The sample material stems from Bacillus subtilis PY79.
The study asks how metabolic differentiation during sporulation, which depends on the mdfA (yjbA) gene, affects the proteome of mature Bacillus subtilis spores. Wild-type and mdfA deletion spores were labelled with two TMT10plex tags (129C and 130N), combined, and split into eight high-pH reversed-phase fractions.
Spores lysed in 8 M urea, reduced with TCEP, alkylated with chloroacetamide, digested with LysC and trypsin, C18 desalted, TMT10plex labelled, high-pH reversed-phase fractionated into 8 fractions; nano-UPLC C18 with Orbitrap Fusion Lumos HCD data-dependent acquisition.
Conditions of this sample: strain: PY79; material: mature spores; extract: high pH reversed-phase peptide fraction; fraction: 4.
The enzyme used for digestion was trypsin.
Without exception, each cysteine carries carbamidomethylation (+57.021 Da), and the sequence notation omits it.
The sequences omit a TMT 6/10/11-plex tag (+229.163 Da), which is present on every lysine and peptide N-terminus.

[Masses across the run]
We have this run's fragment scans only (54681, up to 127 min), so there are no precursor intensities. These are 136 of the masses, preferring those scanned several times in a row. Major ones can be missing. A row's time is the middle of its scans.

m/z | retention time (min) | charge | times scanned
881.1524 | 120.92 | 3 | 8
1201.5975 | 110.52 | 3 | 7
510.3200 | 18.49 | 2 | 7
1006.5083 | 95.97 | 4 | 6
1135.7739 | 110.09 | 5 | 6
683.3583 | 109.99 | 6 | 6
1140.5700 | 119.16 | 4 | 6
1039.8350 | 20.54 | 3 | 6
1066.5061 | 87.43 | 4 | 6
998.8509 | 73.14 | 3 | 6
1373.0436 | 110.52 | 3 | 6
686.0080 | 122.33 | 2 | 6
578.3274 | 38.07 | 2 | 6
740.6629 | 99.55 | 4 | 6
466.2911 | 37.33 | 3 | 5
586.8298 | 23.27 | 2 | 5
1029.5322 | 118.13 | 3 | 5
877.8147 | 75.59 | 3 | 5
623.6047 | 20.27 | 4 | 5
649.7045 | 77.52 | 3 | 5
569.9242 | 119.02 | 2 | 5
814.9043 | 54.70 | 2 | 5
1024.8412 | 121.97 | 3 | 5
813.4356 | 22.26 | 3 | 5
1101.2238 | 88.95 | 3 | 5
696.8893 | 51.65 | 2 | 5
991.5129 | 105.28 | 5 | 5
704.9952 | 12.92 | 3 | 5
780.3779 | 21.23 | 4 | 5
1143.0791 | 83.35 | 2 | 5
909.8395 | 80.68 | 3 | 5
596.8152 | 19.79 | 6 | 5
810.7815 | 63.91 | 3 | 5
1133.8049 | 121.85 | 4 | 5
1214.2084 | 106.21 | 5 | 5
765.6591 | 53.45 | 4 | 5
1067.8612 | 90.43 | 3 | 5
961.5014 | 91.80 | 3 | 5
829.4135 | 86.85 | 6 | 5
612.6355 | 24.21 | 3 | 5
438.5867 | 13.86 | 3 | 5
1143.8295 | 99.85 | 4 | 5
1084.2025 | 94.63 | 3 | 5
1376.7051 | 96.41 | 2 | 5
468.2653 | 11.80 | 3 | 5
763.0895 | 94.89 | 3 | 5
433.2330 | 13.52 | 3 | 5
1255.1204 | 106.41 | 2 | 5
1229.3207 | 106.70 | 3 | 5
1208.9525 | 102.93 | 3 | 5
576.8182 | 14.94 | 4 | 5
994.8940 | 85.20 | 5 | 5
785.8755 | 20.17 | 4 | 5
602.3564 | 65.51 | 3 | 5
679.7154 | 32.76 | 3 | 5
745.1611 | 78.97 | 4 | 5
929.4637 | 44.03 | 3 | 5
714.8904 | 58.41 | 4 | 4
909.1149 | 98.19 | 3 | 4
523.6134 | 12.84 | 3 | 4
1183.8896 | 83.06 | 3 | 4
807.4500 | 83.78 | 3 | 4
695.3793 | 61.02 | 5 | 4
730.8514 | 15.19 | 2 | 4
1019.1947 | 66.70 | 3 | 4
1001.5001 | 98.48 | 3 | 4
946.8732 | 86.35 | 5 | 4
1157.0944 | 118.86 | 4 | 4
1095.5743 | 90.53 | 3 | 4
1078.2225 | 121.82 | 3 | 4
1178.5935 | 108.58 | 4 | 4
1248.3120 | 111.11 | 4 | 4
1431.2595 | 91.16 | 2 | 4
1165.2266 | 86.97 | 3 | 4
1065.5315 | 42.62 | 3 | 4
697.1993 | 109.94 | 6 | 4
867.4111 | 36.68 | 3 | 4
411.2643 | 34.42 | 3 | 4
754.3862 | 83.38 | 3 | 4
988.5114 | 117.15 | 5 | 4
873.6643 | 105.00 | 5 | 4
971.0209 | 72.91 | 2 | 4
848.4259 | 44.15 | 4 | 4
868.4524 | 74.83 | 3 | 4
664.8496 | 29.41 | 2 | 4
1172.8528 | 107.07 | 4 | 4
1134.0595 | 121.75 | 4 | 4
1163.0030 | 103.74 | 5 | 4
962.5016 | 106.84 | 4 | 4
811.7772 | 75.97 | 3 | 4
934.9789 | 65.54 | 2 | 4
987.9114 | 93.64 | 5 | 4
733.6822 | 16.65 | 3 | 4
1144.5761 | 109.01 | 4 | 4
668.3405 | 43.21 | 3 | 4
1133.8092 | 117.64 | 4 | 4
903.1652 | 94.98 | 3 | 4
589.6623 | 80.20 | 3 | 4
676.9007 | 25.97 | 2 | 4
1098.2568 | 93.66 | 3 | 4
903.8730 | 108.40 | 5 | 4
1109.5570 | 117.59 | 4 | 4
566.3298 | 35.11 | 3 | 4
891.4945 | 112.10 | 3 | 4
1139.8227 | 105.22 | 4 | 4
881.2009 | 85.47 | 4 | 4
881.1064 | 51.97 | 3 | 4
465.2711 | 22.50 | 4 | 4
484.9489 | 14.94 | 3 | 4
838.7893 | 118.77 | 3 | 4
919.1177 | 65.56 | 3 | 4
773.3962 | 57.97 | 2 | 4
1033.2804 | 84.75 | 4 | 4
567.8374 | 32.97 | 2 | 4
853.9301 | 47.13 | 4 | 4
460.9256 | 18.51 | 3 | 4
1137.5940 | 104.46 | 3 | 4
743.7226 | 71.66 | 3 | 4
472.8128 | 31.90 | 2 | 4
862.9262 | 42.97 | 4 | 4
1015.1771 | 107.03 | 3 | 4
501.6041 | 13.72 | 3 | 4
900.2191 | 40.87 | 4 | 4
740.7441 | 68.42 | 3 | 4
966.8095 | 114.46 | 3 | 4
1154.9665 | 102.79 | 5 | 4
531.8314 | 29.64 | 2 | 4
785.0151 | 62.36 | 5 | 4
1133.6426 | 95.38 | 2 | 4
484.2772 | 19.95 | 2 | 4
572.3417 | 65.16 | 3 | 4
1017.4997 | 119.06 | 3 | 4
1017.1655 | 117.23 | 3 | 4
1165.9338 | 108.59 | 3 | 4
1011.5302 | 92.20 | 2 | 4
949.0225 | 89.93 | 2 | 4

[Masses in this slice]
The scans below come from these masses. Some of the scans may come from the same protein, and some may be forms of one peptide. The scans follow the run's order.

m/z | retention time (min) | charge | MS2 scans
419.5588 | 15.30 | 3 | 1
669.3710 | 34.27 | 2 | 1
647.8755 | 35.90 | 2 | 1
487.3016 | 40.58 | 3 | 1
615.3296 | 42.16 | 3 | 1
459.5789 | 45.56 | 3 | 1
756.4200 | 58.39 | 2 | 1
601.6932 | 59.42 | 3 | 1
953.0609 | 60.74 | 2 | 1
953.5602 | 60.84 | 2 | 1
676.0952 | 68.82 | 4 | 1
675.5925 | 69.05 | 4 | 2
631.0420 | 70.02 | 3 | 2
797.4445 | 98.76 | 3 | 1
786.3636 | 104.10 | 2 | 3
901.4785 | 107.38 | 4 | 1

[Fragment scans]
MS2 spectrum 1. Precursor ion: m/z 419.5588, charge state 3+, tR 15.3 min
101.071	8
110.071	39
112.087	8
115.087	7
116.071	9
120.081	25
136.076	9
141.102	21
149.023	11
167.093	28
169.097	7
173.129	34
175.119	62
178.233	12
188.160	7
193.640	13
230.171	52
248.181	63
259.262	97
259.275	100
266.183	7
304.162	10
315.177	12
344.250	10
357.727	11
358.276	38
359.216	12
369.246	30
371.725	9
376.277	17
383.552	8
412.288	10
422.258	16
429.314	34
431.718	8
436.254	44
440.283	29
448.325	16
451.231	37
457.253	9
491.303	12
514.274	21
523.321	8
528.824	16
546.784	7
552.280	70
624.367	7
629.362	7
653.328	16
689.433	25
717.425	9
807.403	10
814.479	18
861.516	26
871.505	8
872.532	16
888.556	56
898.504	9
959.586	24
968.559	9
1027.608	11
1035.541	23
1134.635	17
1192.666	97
ID: RAM[Oxidation]TTFER
Match probability: 0.99
Protein: Fructose-1,6-bisphosphatase class 3 (fbp, Q45597)
Fragment annotation:
101.071	8	?
110.071	39	?
112.087	8	R-NH3 immonium
115.087	7	?
116.071	9	?
120.081	25	F immonium
136.076	9	?
141.102	21	?
149.023	11	?
167.093	28	?
169.097	7	?
173.129	34	?
175.119	62	y_1
178.233	12	?
188.160	7	?
193.640	13	b_1++
230.171	52	cleaved tag
248.181	63	?
259.262	97	?
259.275	100	?
266.183	7	?
304.162	10	y_2
315.177	12	?
344.250	10	?
357.727	11	?
358.276	38	a_1
359.216	12	?
369.246	30	?
371.725	9	?
376.277	17	?
383.552	8	?
412.288	10	?
422.258	16	?
429.314	34	a_2
431.718	8	?
436.254	44	?
440.283	29	b_2-NH3
448.325	16	?
451.231	37	y_3
457.253	9	?
491.303	12	?
514.274	21	?
523.321	8	?
528.824	16	?
546.784	7	?
552.280	70	y_4
624.367	7	?
629.362	7	?
653.328	16	y_5
689.433	25	?
717.425	9	?
807.403	10	y_7-CH4SO
814.479	18	?
861.516	26	?
871.505	8	?
872.532	16	?
888.556	56	?
898.504	9	?
959.586	24	?
968.559	9	?
1027.608	11	?
1035.541	23	?
1134.635	17	?
1192.666	97	?

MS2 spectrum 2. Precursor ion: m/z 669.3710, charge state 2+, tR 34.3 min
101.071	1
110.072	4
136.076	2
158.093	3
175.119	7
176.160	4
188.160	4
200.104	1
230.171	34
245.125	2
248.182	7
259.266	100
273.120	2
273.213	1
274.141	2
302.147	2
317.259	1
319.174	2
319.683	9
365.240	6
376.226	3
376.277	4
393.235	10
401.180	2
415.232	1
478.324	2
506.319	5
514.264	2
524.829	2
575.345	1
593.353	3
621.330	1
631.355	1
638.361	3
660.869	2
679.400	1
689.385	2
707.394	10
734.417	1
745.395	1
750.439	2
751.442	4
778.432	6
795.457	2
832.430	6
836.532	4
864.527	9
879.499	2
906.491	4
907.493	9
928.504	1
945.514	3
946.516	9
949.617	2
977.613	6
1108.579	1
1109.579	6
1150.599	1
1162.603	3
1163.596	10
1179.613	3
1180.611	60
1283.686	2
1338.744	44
ID: YISNAQIGSR
Match probability: 0.99
Protein: Uncharacterized protein YpuA (ypuA, P31847)
Fragment annotation:
101.071	1	Q immonium
110.072	4	?
136.076	2	Y immonium
158.093	3	y_1-NH3
175.119	7	y_1
176.160	4	?
188.160	4	?
200.104	1	?
230.171	34	cleaved tag
245.125	2	y_2-NH3
248.182	7	?
259.266	100	?
273.120	2	?
273.213	1	?
274.141	2	?
302.147	2	y_3-NH3
317.259	1	?
319.174	2	y_3
319.683	9	?
365.240	6	a_1
376.226	3	?
376.277	4	?
393.235	10	b_1
401.180	2	?
415.232	1	y_4-NH3
478.324	2	a_2
506.319	5	b_2
514.264	2	?
524.829	2	?
575.345	1	b_3-H2O
593.353	3	b_3
621.330	1	?
631.355	1	y_6
638.361	3	?
660.869	2	?
679.400	1	a_4
689.385	2	b_4-H2O
707.394	10	b_4
734.417	1	?
745.395	1	y_7
750.439	2	a_5
751.442	4	?
778.432	6	b_5
795.457	2	?
832.430	6	y_8
836.532	4	?
864.527	9	?
879.499	2	?
906.491	4	b_6
907.493	9	?
928.504	1	?
945.514	3	y_9
946.516	9	?
949.617	2	?
977.613	6	?
1108.579	1	?
1109.579	6	?
1150.599	1	?
1162.603	3	?
1163.596	10	?
1179.613	3	?
1180.611	60	?
1283.686	2	?
1338.744	44	?

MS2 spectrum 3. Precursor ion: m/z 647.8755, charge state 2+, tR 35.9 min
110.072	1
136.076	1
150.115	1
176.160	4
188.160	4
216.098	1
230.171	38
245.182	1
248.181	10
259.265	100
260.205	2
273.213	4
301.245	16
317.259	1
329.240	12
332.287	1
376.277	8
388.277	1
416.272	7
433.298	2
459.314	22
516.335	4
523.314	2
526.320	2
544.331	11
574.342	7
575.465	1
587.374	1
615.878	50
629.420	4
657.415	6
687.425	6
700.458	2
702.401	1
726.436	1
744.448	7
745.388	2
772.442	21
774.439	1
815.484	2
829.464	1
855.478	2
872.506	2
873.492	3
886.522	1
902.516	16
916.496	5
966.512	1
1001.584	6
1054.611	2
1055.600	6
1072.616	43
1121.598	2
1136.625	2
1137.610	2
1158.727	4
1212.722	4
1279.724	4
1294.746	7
ID: VSQLDM[Oxidation]K
Match probability: 0.99
Protein: Beta-xylosidase (xynB, P94489)
Fragment annotation:
110.072	1	?
136.076	1	?
150.115	1	?
176.160	4	?
188.160	4	?
216.098	1	?
230.171	38	cleaved tag
245.182	1	?
248.181	10	?
259.265	100	?
260.205	2	?
273.213	4	?
301.245	16	a_1
317.259	1	?
329.240	12	b_1
332.287	1	?
376.277	8	y_1
388.277	1	a_2
416.272	7	b_2
433.298	2	?
459.314	22	y_2-CH4SO
516.335	4	a_3
523.314	2	y_2
526.320	2	b_3-H2O
544.331	11	b_3
574.342	7	y_3-CH4SO
575.465	1	?
587.374	1	?
615.878	50	precursor-CH4SO++
629.420	4	a_4
657.415	6	b_4
687.425	6	y_4-CH4SO
700.458	2	?
702.401	1	?
726.436	1	?
744.448	7	a_5
745.388	2	?
772.442	21	b_5
774.439	1	?
815.484	2	y_5-CH4SO
829.464	1	?
855.478	2	b_6-CH4SO
872.506	2	?
873.492	3	?
886.522	1	?
902.516	16	y_6-CH4SO
916.496	5	?
966.512	1	y_6
1001.584	6	?
1054.611	2	?
1055.600	6	?
1072.616	43	?
1121.598	2	?
1136.625	2	?
1137.610	2	?
1158.727	4	?
1212.722	4	?
1279.724	4	?
1294.746	7	precursor

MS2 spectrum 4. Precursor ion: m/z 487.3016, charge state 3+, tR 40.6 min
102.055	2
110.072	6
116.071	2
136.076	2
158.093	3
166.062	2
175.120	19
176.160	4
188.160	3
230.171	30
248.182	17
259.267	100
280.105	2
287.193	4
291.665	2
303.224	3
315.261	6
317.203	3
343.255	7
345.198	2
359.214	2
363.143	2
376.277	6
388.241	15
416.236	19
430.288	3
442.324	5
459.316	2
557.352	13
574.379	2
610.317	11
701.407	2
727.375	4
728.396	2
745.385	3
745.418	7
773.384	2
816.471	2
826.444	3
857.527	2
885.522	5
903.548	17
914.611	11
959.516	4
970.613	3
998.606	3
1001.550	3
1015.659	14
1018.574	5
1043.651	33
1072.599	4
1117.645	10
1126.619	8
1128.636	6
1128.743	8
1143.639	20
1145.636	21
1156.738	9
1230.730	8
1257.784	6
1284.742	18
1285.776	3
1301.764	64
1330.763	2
ID: LVDKELER
Match probability: 0.99
Protein: Fructose-1,6-bisphosphatase class 3 (fbp, Q45597)
Fragment annotation:
102.055	2	E immonium
110.072	6	?
116.071	2	?
136.076	2	?
158.093	3	y_1-NH3
166.062	2	?
175.120	19	y_1
176.160	4	?
188.160	3	?
230.171	30	cleaved tag
248.182	17	?
259.267	100	?
280.105	2	?
287.193	4	?
291.665	2	?
303.224	3	?
315.261	6	a_1
317.203	3	?
343.255	7	b_1
345.198	2	?
359.214	2	?
363.143	2	?
376.277	6	?
388.241	15	?
416.236	19	?
430.288	3	?
442.324	5	b_2
459.316	2	?
557.352	13	b_3
574.379	2	?
610.317	11	?
701.407	2	VDKE internal
727.375	4	?
728.396	2	?
745.385	3	?
745.418	7	?
773.384	2	?
816.471	2	?
826.444	3	?
857.527	2	?
885.522	5	?
903.548	17	y_5
914.611	11	b_4
959.516	4	?
970.613	3	?
998.606	3	?
1001.550	3	y_6-NH3
1015.659	14	a_5
1018.574	5	y_6
1043.651	33	b_5
1072.599	4	?
1117.645	10	y_7
1126.619	8	?
1128.636	6	?
1128.743	8	a_6
1143.639	20	?
1145.636	21	?
1156.738	9	b_6
1230.730	8	?
1257.784	6	a_7
1284.742	18	?
1285.776	3	b_7
1301.764	64	?
1330.763	2	?

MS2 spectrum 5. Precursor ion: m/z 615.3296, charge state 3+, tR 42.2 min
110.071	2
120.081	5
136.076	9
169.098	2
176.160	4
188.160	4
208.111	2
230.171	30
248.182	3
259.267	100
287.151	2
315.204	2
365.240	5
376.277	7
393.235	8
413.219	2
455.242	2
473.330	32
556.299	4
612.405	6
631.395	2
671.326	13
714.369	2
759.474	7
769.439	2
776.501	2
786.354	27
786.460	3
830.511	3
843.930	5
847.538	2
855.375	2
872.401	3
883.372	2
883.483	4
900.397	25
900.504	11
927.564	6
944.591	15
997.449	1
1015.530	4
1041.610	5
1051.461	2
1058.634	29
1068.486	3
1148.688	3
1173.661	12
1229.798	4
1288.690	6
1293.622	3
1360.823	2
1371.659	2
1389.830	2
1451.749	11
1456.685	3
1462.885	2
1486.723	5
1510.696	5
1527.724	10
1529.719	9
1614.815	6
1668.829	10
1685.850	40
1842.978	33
ID: YYDDNPAFRPK
Match probability: 0.99
Protein: Fructose-1,6-bisphosphatase class 3 (fbp, Q45597)
Fragment annotation:
110.071	2	?
120.081	5	F immonium
136.076	9	Y immonium
169.098	2	PA internal
176.160	4	?
188.160	4	?
208.111	2	?
230.171	30	cleaved tag
248.182	3	?
259.267	100	?
287.151	2	?
315.204	2	?
365.240	5	a_1
376.277	7	y_1
393.235	8	b_1
413.219	2	?
455.242	2	?
473.330	32	y_2
556.299	4	b_2
612.405	6	y_3-NH3
631.395	2	?
671.326	13	b_3
714.369	2	?
759.474	7	y_4-NH3
769.439	2	?
776.501	2	y_4
786.354	27	b_4
786.460	3	?
830.511	3	y_5-NH3
843.930	5	?
847.538	2	y_5
855.375	2	?
872.401	3	a_5
883.372	2	b_5-NH3
883.483	4	?
900.397	25	b_5
900.504	11	?
927.564	6	y_6-NH3
944.591	15	y_6
997.449	1	b_6
1015.530	4	?
1041.610	5	y_7-NH3
1051.461	2	b_7-NH3
1058.634	29	y_7
1068.486	3	b_7
1148.688	3	?
1173.661	12	y_8
1229.798	4	?
1288.690	6	y_9
1293.622	3	?
1360.823	2	?
1371.659	2	b_9
1389.830	2	?
1451.749	11	y_10
1456.685	3	?
1462.885	2	?
1486.723	5	?
1510.696	5	?
1527.724	10	?
1529.719	9	?
1614.815	6	?
1668.829	10	?
1685.850	40	?
1842.978	33	?

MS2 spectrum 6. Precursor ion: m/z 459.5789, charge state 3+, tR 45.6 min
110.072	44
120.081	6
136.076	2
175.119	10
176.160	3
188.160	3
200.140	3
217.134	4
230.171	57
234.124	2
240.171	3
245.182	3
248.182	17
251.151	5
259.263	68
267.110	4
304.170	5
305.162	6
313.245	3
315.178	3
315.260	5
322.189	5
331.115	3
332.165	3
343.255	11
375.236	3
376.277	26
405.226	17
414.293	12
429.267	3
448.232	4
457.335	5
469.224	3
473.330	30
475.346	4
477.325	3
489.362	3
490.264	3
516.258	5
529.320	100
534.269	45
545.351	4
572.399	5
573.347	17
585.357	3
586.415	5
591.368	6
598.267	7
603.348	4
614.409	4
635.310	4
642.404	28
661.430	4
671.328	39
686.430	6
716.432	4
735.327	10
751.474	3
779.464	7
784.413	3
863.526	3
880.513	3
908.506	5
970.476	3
ID: LADLHEM[Oxidation]FR
Match probability: 0.99
Protein: Probable murein peptide carboxypeptidase (ykfA, O34851)
Fragment annotation:
110.072	44	H immonium
120.081	6	F immonium
136.076	2	?
175.119	10	y_1
176.160	3	?
188.160	3	?
200.140	3	?
217.134	4	?
230.171	57	cleaved tag
234.124	2	?
240.171	3	?
245.182	3	?
248.182	17	?
251.151	5	?
259.263	68	?
267.110	4	?
304.170	5	?
305.162	6	y_2-NH3
313.245	3	?
315.178	3	?
315.260	5	a_1
322.189	5	y_2
331.115	3	?
332.165	3	?
343.255	11	b_1
375.236	3	?
376.277	26	?
405.226	17	y_3-CH4SO
414.293	12	b_2
429.267	3	?
448.232	4	?
457.335	5	?
469.224	3	y_3
473.330	30	?
475.346	4	?
477.325	3	?
489.362	3	?
490.264	3	?
516.258	5	?
529.320	100	b_3
534.269	45	y_4-CH4SO
545.351	4	?
572.399	5	?
573.347	17	?
585.357	3	?
586.415	5	?
591.368	6	?
598.267	7	y_4
603.348	4	?
614.409	4	a_4
635.310	4	?
642.404	28	b_4
661.430	4	?
671.328	39	y_5-CH4SO
686.430	6	?
716.432	4	?
735.327	10	y_5
751.474	3	a_5
779.464	7	b_5
784.413	3	y_6-CH4SO
863.526	3	?
880.513	3	a_6
908.506	5	b_6
970.476	3	y_8-CH4SO

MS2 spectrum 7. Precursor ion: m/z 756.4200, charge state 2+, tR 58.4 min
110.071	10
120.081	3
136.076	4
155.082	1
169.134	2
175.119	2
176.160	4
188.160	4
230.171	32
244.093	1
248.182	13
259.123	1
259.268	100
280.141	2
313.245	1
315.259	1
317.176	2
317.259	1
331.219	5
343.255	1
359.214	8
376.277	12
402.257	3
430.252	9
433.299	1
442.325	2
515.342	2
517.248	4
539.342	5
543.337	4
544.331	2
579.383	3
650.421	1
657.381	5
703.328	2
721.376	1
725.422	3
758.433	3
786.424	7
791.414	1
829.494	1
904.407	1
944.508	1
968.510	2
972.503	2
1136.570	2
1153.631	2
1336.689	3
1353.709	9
ID: EALNEWYK with an M+1 precursor
Match probability: 0.99
Protein: Fructose-1,6-bisphosphatase class 3 (fbp, Q45597)
Fragment annotation:
110.071	10	?
120.081	3	?
136.076	4	Y immonium
155.082	1	?
169.134	2	?
175.119	2	?
176.160	4	?
188.160	4	?
230.171	32	cleaved tag
244.093	1	?
248.182	13	?
259.123	1	?
259.268	100	?
280.141	2	?
313.245	1	?
315.259	1	?
317.176	2	?
317.259	1	?
331.219	5	a_1
343.255	1	?
359.214	8	b_1
376.277	12	y_1
402.257	3	a_2
430.252	9	b_2
433.299	1	?
442.325	2	?
515.342	2	a_3
517.248	4	?
539.342	5	y_2
543.337	4	b_3
544.331	2	?
579.383	3	?
650.421	1	?
657.381	5	b_4
703.328	2	?
721.376	1	?
725.422	3	y_3
758.433	3	a_5
786.424	7	b_5
791.414	1	?
829.494	1	?
904.407	1	?
944.508	1	a_6
968.510	2	y_5
972.503	2	b_6
1136.570	2	?
1153.631	2	?
1336.689	3	?
1353.709	9	?

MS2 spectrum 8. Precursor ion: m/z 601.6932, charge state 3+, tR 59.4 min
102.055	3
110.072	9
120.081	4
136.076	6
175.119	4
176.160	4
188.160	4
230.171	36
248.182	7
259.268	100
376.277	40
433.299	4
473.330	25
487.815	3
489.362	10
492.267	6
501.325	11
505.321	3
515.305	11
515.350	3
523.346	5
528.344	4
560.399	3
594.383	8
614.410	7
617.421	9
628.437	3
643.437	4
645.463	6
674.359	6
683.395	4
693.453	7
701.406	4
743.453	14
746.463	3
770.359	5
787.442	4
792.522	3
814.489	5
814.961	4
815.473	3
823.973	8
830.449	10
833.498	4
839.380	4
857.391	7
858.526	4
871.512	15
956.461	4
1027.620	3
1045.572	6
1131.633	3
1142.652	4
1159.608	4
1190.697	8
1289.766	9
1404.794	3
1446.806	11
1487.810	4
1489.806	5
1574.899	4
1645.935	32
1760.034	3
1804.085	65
ID: TAVIEAGVSEGALK
Match probability: 0.99
Protein: Probable murein peptide carboxypeptidase (ykfA, O34851)
Fragment annotation:
102.055	3	E immonium
110.072	9	?
120.081	4	?
136.076	6	?
175.119	4	?
176.160	4	?
188.160	4	?
230.171	36	cleaved tag
248.182	7	?
259.268	100	?
376.277	40	y_1
433.299	4	?
473.330	25	a_3
487.815	3	?
489.362	10	y_2
492.267	6	?
501.325	11	b_3
505.321	3	?
515.305	11	?
515.350	3	?
523.346	5	?
528.344	4	?
560.399	3	y_3
594.383	8	?
614.410	7	b_4
617.421	9	y_4
628.437	3	?
643.437	4	?
645.463	6	?
674.359	6	?
683.395	4	?
693.453	7	?
701.406	4	?
743.453	14	b_5
746.463	3	y_5
770.359	5	?
787.442	4	?
792.522	3	?
814.489	5	b_6
814.961	4	?
815.473	3	?
823.973	8	?
830.449	10	?
833.498	4	y_6
839.380	4	?
857.391	7	?
858.526	4	?
871.512	15	b_7
956.461	4	?
1027.620	3	?
1045.572	6	?
1131.633	3	?
1142.652	4	?
1159.608	4	?
1190.697	8	?
1289.766	9	?
1404.794	3	?
1446.806	11	?
1487.810	4	?
1489.806	5	?
1574.899	4	?
1645.935	32	?
1760.034	3	?
1804.085	65	?

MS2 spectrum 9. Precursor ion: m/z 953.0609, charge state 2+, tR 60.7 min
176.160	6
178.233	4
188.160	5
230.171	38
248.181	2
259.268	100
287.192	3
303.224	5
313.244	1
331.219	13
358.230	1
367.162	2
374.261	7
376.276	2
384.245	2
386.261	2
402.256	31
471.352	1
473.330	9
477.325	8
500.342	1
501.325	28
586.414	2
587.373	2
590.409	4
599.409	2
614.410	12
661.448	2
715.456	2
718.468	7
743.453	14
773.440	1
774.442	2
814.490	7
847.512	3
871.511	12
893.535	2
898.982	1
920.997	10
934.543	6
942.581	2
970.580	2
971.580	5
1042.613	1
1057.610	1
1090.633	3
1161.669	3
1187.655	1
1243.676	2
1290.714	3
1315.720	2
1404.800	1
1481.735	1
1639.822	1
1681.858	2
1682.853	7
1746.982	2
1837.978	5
ID: TAVIEAGVSEGALKT with an M+1 precursor
Match probability: 0.99
Protein: Probable murein peptide carboxypeptidase (ykfA, O34851)
Fragment annotation:
176.160	6	?
178.233	4	?
188.160	5	?
230.171	38	cleaved tag
248.181	2	?
259.268	100	?
287.192	3	?
303.224	5	a_1
313.244	1	?
331.219	13	b_1
358.230	1	?
367.162	2	?
374.261	7	a_2
376.276	2	?
384.245	2	b_2-H2O
386.261	2	?
402.256	31	b_2
471.352	1	LK internal
473.330	9	a_3
477.325	8	y_2
500.342	1	?
501.325	28	b_3
586.414	2	a_4
587.373	2	?
590.409	4	y_3
599.409	2	GALK internal
614.410	12	b_4
661.448	2	y_4
715.456	2	a_5
718.468	7	y_5
743.453	14	b_5
773.440	1	?
774.442	2	?
814.490	7	b_6
847.512	3	y_6
871.511	12	b_7
893.535	2	?
898.982	1	?
920.997	10	?
934.543	6	y_7
942.581	2	a_8
970.580	2	b_8
971.580	5	b_8 isotope
1042.613	1	?
1057.610	1	b_9
1090.633	3	y_9
1161.669	3	y_10
1187.655	1	?
1243.676	2	b_11
1290.714	3	y_11
1315.720	2	?
1404.800	1	?
1481.735	1	?
1639.822	1	?
1681.858	2	?
1682.853	7	?
1746.982	2	?
1837.978	5	?

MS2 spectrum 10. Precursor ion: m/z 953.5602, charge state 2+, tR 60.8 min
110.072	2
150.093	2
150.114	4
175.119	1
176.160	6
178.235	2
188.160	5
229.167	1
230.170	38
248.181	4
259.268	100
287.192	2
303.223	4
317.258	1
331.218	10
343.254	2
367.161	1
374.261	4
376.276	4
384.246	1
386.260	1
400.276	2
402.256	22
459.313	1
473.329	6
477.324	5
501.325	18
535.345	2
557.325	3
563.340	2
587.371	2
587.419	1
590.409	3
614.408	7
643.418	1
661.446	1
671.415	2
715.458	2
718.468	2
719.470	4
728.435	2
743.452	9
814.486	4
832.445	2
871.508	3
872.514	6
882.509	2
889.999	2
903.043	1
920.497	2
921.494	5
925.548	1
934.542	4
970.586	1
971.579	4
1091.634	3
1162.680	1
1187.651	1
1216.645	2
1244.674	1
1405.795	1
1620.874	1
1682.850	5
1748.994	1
ID: TAVIEAGVSEGALKT with an M+2 precursor
Match probability: 0.99
Protein: Probable murein peptide carboxypeptidase (ykfA, O34851)
Fragment annotation:
110.072	2	?
150.093	2	?
150.114	4	?
175.119	1	?
176.160	6	?
178.235	2	?
188.160	5	?
229.167	1	?
230.170	38	cleaved tag
248.181	4	?
259.268	100	?
287.192	2	?
303.223	4	a_1
317.258	1	?
331.218	10	b_1
343.254	2	?
367.161	1	?
374.261	4	a_2
376.276	4	?
384.246	1	b_2-H2O
386.260	1	?
400.276	2	?
402.256	22	b_2
459.313	1	y_2-H2O
473.329	6	a_3
477.324	5	y_2
501.325	18	b_3
535.345	2	?
557.325	3	?
563.340	2	?
587.371	2	?
587.419	1	?
590.409	3	y_3
614.408	7	b_4
643.418	1	?
661.446	1	y_4
671.415	2	?
715.458	2	a_5
718.468	2	y_5
719.470	4	y_5 isotope
728.435	2	?
743.452	9	b_5
814.486	4	b_6
832.445	2	?
871.508	3	b_7
872.514	6	b_7 isotope
882.509	2	?
889.999	2	?
903.043	1	?
920.497	2	?
921.494	5	?
925.548	1	?
934.542	4	y_7
970.586	1	b_8
971.579	4	?
1091.634	3	?
1162.680	1	?
1187.651	1	?
1216.645	2	?
1244.674	1	?
1405.795	1	?
1620.874	1	?
1682.850	5	?
1748.994	1	?

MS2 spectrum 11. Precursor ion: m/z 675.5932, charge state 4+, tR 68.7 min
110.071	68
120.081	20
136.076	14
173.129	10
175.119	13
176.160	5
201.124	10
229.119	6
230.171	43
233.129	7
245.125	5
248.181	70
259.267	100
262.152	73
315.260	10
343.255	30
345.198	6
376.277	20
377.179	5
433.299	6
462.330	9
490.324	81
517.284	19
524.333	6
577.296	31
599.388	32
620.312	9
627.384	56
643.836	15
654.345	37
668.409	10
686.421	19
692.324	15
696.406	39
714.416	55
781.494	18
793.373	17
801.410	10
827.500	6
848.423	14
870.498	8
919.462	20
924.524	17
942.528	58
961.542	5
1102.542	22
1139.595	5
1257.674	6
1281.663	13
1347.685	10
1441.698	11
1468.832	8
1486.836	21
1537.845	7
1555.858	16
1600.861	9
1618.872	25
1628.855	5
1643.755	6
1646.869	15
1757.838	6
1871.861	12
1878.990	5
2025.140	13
ID: GTEHFVSDLHGEYQAFQHVLR
Match probability: 0.90
Protein: Fructose-1,6-bisphosphatase class 3 (fbp, Q45597)
Fragment annotation:
110.071	68	H immonium
120.081	20	F immonium
136.076	14	Y immonium
173.129	10	?
175.119	13	y_1
176.160	5	?
201.124	10	?
229.119	6	?
230.171	43	cleaved tag
233.129	7	?
245.125	5	?
248.181	70	?
259.267	100	?
262.152	73	?
315.260	10	?
343.255	30	?
345.198	6	?
376.277	20	?
377.179	5	?
433.299	6	?
462.330	9	?
490.324	81	?
517.284	19	b_3
524.333	6	y_4
577.296	31	?
599.388	32	?
620.312	9	?
627.384	56	?
643.836	15	?
654.345	37	b_4
668.409	10	?
686.421	19	?
692.324	15	?
696.406	39	?
714.416	55	?
781.494	18	?
793.373	17	?
801.410	10	b_5
827.500	6	?
848.423	14	y_14-NH3++
870.498	8	y_7
919.462	20	?
924.524	17	?
942.528	58	?
961.542	5	?
1102.542	22	b_8
1139.595	5	?
1257.674	6	?
1281.663	13	?
1347.685	10	y_11
1441.698	11	?
1468.832	8	?
1486.836	21	?
1537.845	7	?
1555.858	16	?
1600.861	9	?
1618.872	25	?
1628.855	5	?
1643.755	6	?
1646.869	15	?
1757.838	6	?
1871.861	12	?
1878.990	5	?
2025.140	13	?

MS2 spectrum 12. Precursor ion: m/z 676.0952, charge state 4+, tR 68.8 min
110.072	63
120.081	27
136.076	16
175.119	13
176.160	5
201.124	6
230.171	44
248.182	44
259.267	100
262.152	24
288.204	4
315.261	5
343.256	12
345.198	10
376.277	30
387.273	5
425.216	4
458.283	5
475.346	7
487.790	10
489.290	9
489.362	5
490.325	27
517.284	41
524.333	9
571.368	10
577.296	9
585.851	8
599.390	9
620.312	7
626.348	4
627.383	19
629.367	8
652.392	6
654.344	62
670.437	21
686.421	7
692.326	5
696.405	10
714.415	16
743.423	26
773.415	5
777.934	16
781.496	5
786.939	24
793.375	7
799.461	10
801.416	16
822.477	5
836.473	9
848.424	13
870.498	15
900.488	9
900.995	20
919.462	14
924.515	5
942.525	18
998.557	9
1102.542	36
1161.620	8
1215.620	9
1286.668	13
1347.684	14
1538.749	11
ID: GTEHFVSDLHGEYQAFQHVLR with an M+2 precursor
Match probability: 0.99
Protein: Fructose-1,6-bisphosphatase class 3 (fbp, Q45597)
Fragment annotation:
110.072	63	H immonium
120.081	27	F immonium
136.076	16	Y immonium
175.119	13	y_1
176.160	5	?
201.124	6	?
230.171	44	cleaved tag
248.182	44	?
259.267	100	?
262.152	24	?
288.204	4	y_2
315.261	5	?
343.256	12	?
345.198	10	?
376.277	30	?
387.273	5	y_3
425.216	4	?
458.283	5	?
475.346	7	?
487.790	10	?
489.290	9	a_3
489.362	5	?
490.325	27	?
517.284	41	b_3
524.333	9	y_4
571.368	10	?
577.296	9	?
585.851	8	?
599.390	9	?
620.312	7	?
626.348	4	a_4
627.383	19	?
629.367	8	?
652.392	6	y_5
654.344	62	b_4
670.437	21	?
686.421	7	?
692.326	5	?
696.405	10	?
714.415	16	?
743.423	26	?
773.415	5	a_5
777.934	16	?
781.496	5	?
786.939	24	?
793.375	7	?
799.461	10	y_6
801.416	16	b_5
822.477	5	?
836.473	9	?
848.424	13	y_14-NH3++
870.498	15	y_7
900.488	9	b_6
900.995	20	?
919.462	14	?
924.515	5	?
942.525	18	?
998.557	9	y_8
1102.542	36	b_8
1161.620	8	y_9
1215.620	9	b_9
1286.668	13	?
1347.684	14	y_11
1538.749	11	b_12

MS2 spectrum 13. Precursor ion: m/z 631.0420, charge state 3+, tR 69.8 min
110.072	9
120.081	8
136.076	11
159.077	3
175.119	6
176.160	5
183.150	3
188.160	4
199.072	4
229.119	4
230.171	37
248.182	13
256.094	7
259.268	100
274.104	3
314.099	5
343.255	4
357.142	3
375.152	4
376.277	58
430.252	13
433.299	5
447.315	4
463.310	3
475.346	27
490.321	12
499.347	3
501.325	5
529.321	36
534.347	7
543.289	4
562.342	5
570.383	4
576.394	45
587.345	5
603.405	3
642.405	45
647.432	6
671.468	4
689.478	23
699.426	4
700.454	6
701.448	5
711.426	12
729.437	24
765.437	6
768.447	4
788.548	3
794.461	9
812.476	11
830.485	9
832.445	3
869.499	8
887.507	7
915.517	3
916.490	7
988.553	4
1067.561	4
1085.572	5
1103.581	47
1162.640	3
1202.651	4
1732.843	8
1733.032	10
ID: AEVLSTGTDVLTVK
Match probability: 0.99
Protein: Fructose-1,6-bisphosphatase class 3 (fbp, Q45597)
Fragment annotation:
110.072	9	?
120.081	8	?
136.076	11	?
159.077	3	TG internal
175.119	6	?
176.160	5	?
183.150	3	?
188.160	4	?
199.072	4	?
229.119	4	EV internal
230.171	37	cleaved tag
248.182	13	?
256.094	7	GTD-H2O internal
259.268	100	?
274.104	3	GTD internal
314.099	5	?
343.255	4	?
357.142	3	?
375.152	4	TGTD internal
376.277	58	y_1
430.252	13	b_2
433.299	5	?
447.315	4	?
463.310	3	?
475.346	27	y_2
490.321	12	?
499.347	3	?
501.325	5	a_3
529.321	36	b_3
534.347	7	?
543.289	4	?
562.342	5	?
570.383	4	?
576.394	45	y_3
587.345	5	?
603.405	3	?
642.405	45	b_4
647.432	6	?
671.468	4	y_4-H2O
689.478	23	y_4
699.426	4	?
700.454	6	?
701.448	5	?
711.426	12	b_5-H2O
729.437	24	b_5
765.437	6	?
768.447	4	?
788.548	3	y_5
794.461	9	?
812.476	11	b_6-H2O
830.485	9	b_6
832.445	3	?
869.499	8	b_7-H2O
887.507	7	b_7
915.517	3	?
916.490	7	?
988.553	4	b_8
1067.561	4	?
1085.572	5	b_9-H2O
1103.581	47	b_9
1162.640	3	?
1202.651	4	b_10
1732.843	8	?
1733.032	10	?

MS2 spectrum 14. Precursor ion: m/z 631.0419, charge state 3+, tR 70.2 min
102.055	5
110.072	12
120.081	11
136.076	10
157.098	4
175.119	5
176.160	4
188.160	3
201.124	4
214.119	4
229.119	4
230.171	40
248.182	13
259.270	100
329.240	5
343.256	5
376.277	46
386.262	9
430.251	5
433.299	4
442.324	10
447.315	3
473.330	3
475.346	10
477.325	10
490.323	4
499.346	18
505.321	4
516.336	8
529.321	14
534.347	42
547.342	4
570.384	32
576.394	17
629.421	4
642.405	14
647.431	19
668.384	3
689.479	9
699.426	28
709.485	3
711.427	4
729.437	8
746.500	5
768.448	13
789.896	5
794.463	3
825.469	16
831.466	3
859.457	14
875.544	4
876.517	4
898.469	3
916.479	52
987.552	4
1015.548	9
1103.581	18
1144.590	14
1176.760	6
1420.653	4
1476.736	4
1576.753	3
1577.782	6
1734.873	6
The same precursor as scan 13 and at about the same time. The peaks in common include that scan's b_3, b_4, b_5, b_9, y_1, y_2, y_3 and y_4.
ID: AEVLSTGTDVLTVK
Match probability: 0.99
Protein: Fructose-1,6-bisphosphatase class 3 (fbp, Q45597)
Fragment annotation:
102.055	5	E immonium
110.072	12	?
120.081	11	?
136.076	10	?
157.098	4	?
175.119	5	?
176.160	4	?
188.160	3	?
201.124	4	?
214.119	4	?
229.119	4	?
230.171	40	cleaved tag
248.182	13	?
259.270	100	?
329.240	5	?
343.256	5	?
376.277	46	y_1
386.262	9	y_5-NH3++
430.251	5	b_2
433.299	4	?
442.324	10	?
447.315	3	?
473.330	3	?
475.346	10	y_2
477.325	10	?
490.323	4	?
499.346	18	?
505.321	4	?
516.336	8	?
529.321	14	b_3
534.347	42	?
547.342	4	?
570.384	32	?
576.394	17	y_3
629.421	4	?
642.405	14	b_4
647.431	19	?
668.384	3	?
689.479	9	y_4
699.426	28	?
709.485	3	?
711.427	4	b_5-H2O
729.437	8	b_5
746.500	5	?
768.448	13	?
789.896	5	?
794.463	3	?
825.469	16	?
831.466	3	?
859.457	14	?
875.544	4	?
876.517	4	?
898.469	3	?
916.479	52	?
987.552	4	?
1015.548	9	?
1103.581	18	b_9
1144.590	14	?
1176.760	6	?
1420.653	4	?
1476.736	4	?
1576.753	3	?
1577.782	6	?
1734.873	6	?

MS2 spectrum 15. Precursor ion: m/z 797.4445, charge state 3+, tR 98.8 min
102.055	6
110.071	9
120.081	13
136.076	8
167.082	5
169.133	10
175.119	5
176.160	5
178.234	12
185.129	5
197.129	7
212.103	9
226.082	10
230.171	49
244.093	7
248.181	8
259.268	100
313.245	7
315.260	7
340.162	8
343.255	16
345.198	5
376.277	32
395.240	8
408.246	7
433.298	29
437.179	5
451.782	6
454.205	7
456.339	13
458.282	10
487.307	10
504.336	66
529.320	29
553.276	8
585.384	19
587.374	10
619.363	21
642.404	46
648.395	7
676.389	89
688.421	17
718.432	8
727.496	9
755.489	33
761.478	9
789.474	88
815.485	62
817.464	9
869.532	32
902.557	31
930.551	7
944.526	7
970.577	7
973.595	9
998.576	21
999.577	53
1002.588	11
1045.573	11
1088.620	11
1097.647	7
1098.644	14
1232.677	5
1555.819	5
ID: DLAFILADSGLTEPVDQK
Match probability: 0.99
Protein: Cytochrome c biogenesis protein ResB (resB, P35161)
Fragment annotation:
102.055	6	E immonium
110.071	9	?
120.081	13	F immonium
136.076	8	?
167.082	5	?
169.133	10	PV-CO internal
175.119	5	?
176.160	5	?
178.234	12	?
185.129	5	LA internal
197.129	7	PV internal
212.103	9	?
226.082	10	?
230.171	49	cleaved tag
244.093	7	DQ internal
248.181	8	?
259.268	100	?
313.245	7	?
315.260	7	?
340.162	8	?
343.255	16	?
345.198	5	b_1
376.277	32	y_1
395.240	8	?
408.246	7	y_5++
433.298	29	?
437.179	5	?
451.782	6	?
454.205	7	?
456.339	13	?
458.282	10	b_2
487.307	10	y_2-NH3
504.336	66	y_2
529.320	29	b_3
553.276	8	?
585.384	19	?
587.374	10	?
619.363	21	y_3
642.404	46	?
648.395	7	a_4
676.389	89	b_4
688.421	17	?
718.432	8	y_4
727.496	9	?
755.489	33	?
761.478	9	a_5
789.474	88	b_5
815.485	62	y_5
817.464	9	?
869.532	32	?
902.557	31	b_6
930.551	7	?
944.526	7	y_6
970.577	7	?
973.595	9	b_7
998.576	21	?
999.577	53	?
1002.588	11	?
1045.573	11	y_7
1088.620	11	b_8
1097.647	7	?
1098.644	14	?
1232.677	5	b_10
1555.819	5	?

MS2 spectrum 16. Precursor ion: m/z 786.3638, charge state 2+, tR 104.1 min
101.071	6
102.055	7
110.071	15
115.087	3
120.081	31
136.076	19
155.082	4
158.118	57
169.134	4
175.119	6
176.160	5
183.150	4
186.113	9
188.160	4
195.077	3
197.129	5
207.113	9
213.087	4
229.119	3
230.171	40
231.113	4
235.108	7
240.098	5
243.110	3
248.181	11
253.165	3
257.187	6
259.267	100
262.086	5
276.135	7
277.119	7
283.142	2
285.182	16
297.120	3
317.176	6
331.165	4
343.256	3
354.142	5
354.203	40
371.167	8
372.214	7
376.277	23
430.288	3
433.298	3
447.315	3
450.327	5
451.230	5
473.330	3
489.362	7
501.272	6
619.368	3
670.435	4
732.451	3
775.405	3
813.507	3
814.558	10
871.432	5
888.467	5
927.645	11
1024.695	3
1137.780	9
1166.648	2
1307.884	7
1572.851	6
ID: unknown

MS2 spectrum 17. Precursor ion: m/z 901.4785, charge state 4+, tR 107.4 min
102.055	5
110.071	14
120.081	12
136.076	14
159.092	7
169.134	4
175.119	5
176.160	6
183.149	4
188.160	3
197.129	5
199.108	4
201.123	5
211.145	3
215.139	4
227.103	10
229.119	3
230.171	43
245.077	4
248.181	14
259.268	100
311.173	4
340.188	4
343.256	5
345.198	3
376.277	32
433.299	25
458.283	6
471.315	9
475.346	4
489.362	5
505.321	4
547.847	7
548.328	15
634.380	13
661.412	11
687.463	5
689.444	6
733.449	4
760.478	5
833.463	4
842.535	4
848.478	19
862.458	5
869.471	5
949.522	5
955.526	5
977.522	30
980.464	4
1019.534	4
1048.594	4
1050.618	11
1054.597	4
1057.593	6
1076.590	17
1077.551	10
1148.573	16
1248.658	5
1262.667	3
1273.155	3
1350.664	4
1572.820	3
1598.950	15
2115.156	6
ID: no peptide assigned

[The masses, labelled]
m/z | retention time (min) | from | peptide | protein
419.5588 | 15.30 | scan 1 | RAM[Oxidation]TTFER | fbp
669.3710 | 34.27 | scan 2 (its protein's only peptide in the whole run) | YISNAQIGSR | ypuA (rests on one peptide)
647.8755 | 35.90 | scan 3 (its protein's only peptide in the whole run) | VSQLDM[Oxidation]K | xynB (rests on one peptide)
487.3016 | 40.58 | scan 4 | LVDKELER | fbp
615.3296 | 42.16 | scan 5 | YYDDNPAFRPK | fbp
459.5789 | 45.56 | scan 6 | LADLHEM[Oxidation]FR | ykfA
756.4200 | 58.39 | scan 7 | EALNEWYK with an M+1 precursor | fbp
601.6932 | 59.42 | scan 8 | TAVIEAGVSEGALK | ykfA
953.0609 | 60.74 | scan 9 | TAVIEAGVSEGALKT with an M+1 precursor | ykfA
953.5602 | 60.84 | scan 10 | TAVIEAGVSEGALKT with an M+2 precursor | ykfA
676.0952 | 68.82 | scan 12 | GTEHFVSDLHGEYQAFQHVLR with an M+2 precursor | fbp
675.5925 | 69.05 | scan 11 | GTEHFVSDLHGEYQAFQHVLR | fbp
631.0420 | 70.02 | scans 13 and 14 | AEVLSTGTDVLTVK | fbp
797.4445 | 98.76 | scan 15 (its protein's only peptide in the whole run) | DLAFILADSGLTEPVDQK | resB (rests on one peptide)
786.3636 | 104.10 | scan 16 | unknown | -
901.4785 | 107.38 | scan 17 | unknown | -

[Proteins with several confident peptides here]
- Scans 1, 4, 5, 7, 11, 12, 13 and 14: 6 peptides of Fructose-1,6-bisphosphatase class 3 (fbp, Q45597). These scans cover residues 35-55, 103-110, 275-285, 478-485, 590-603 and 605-612 of its 641 residues.
- Scans 6, 8, 9 and 10: 3 peptides of Probable murein peptide carboxypeptidase (ykfA, O34851). These scans cover residues 69-77 and 305-319 of its 319 residues.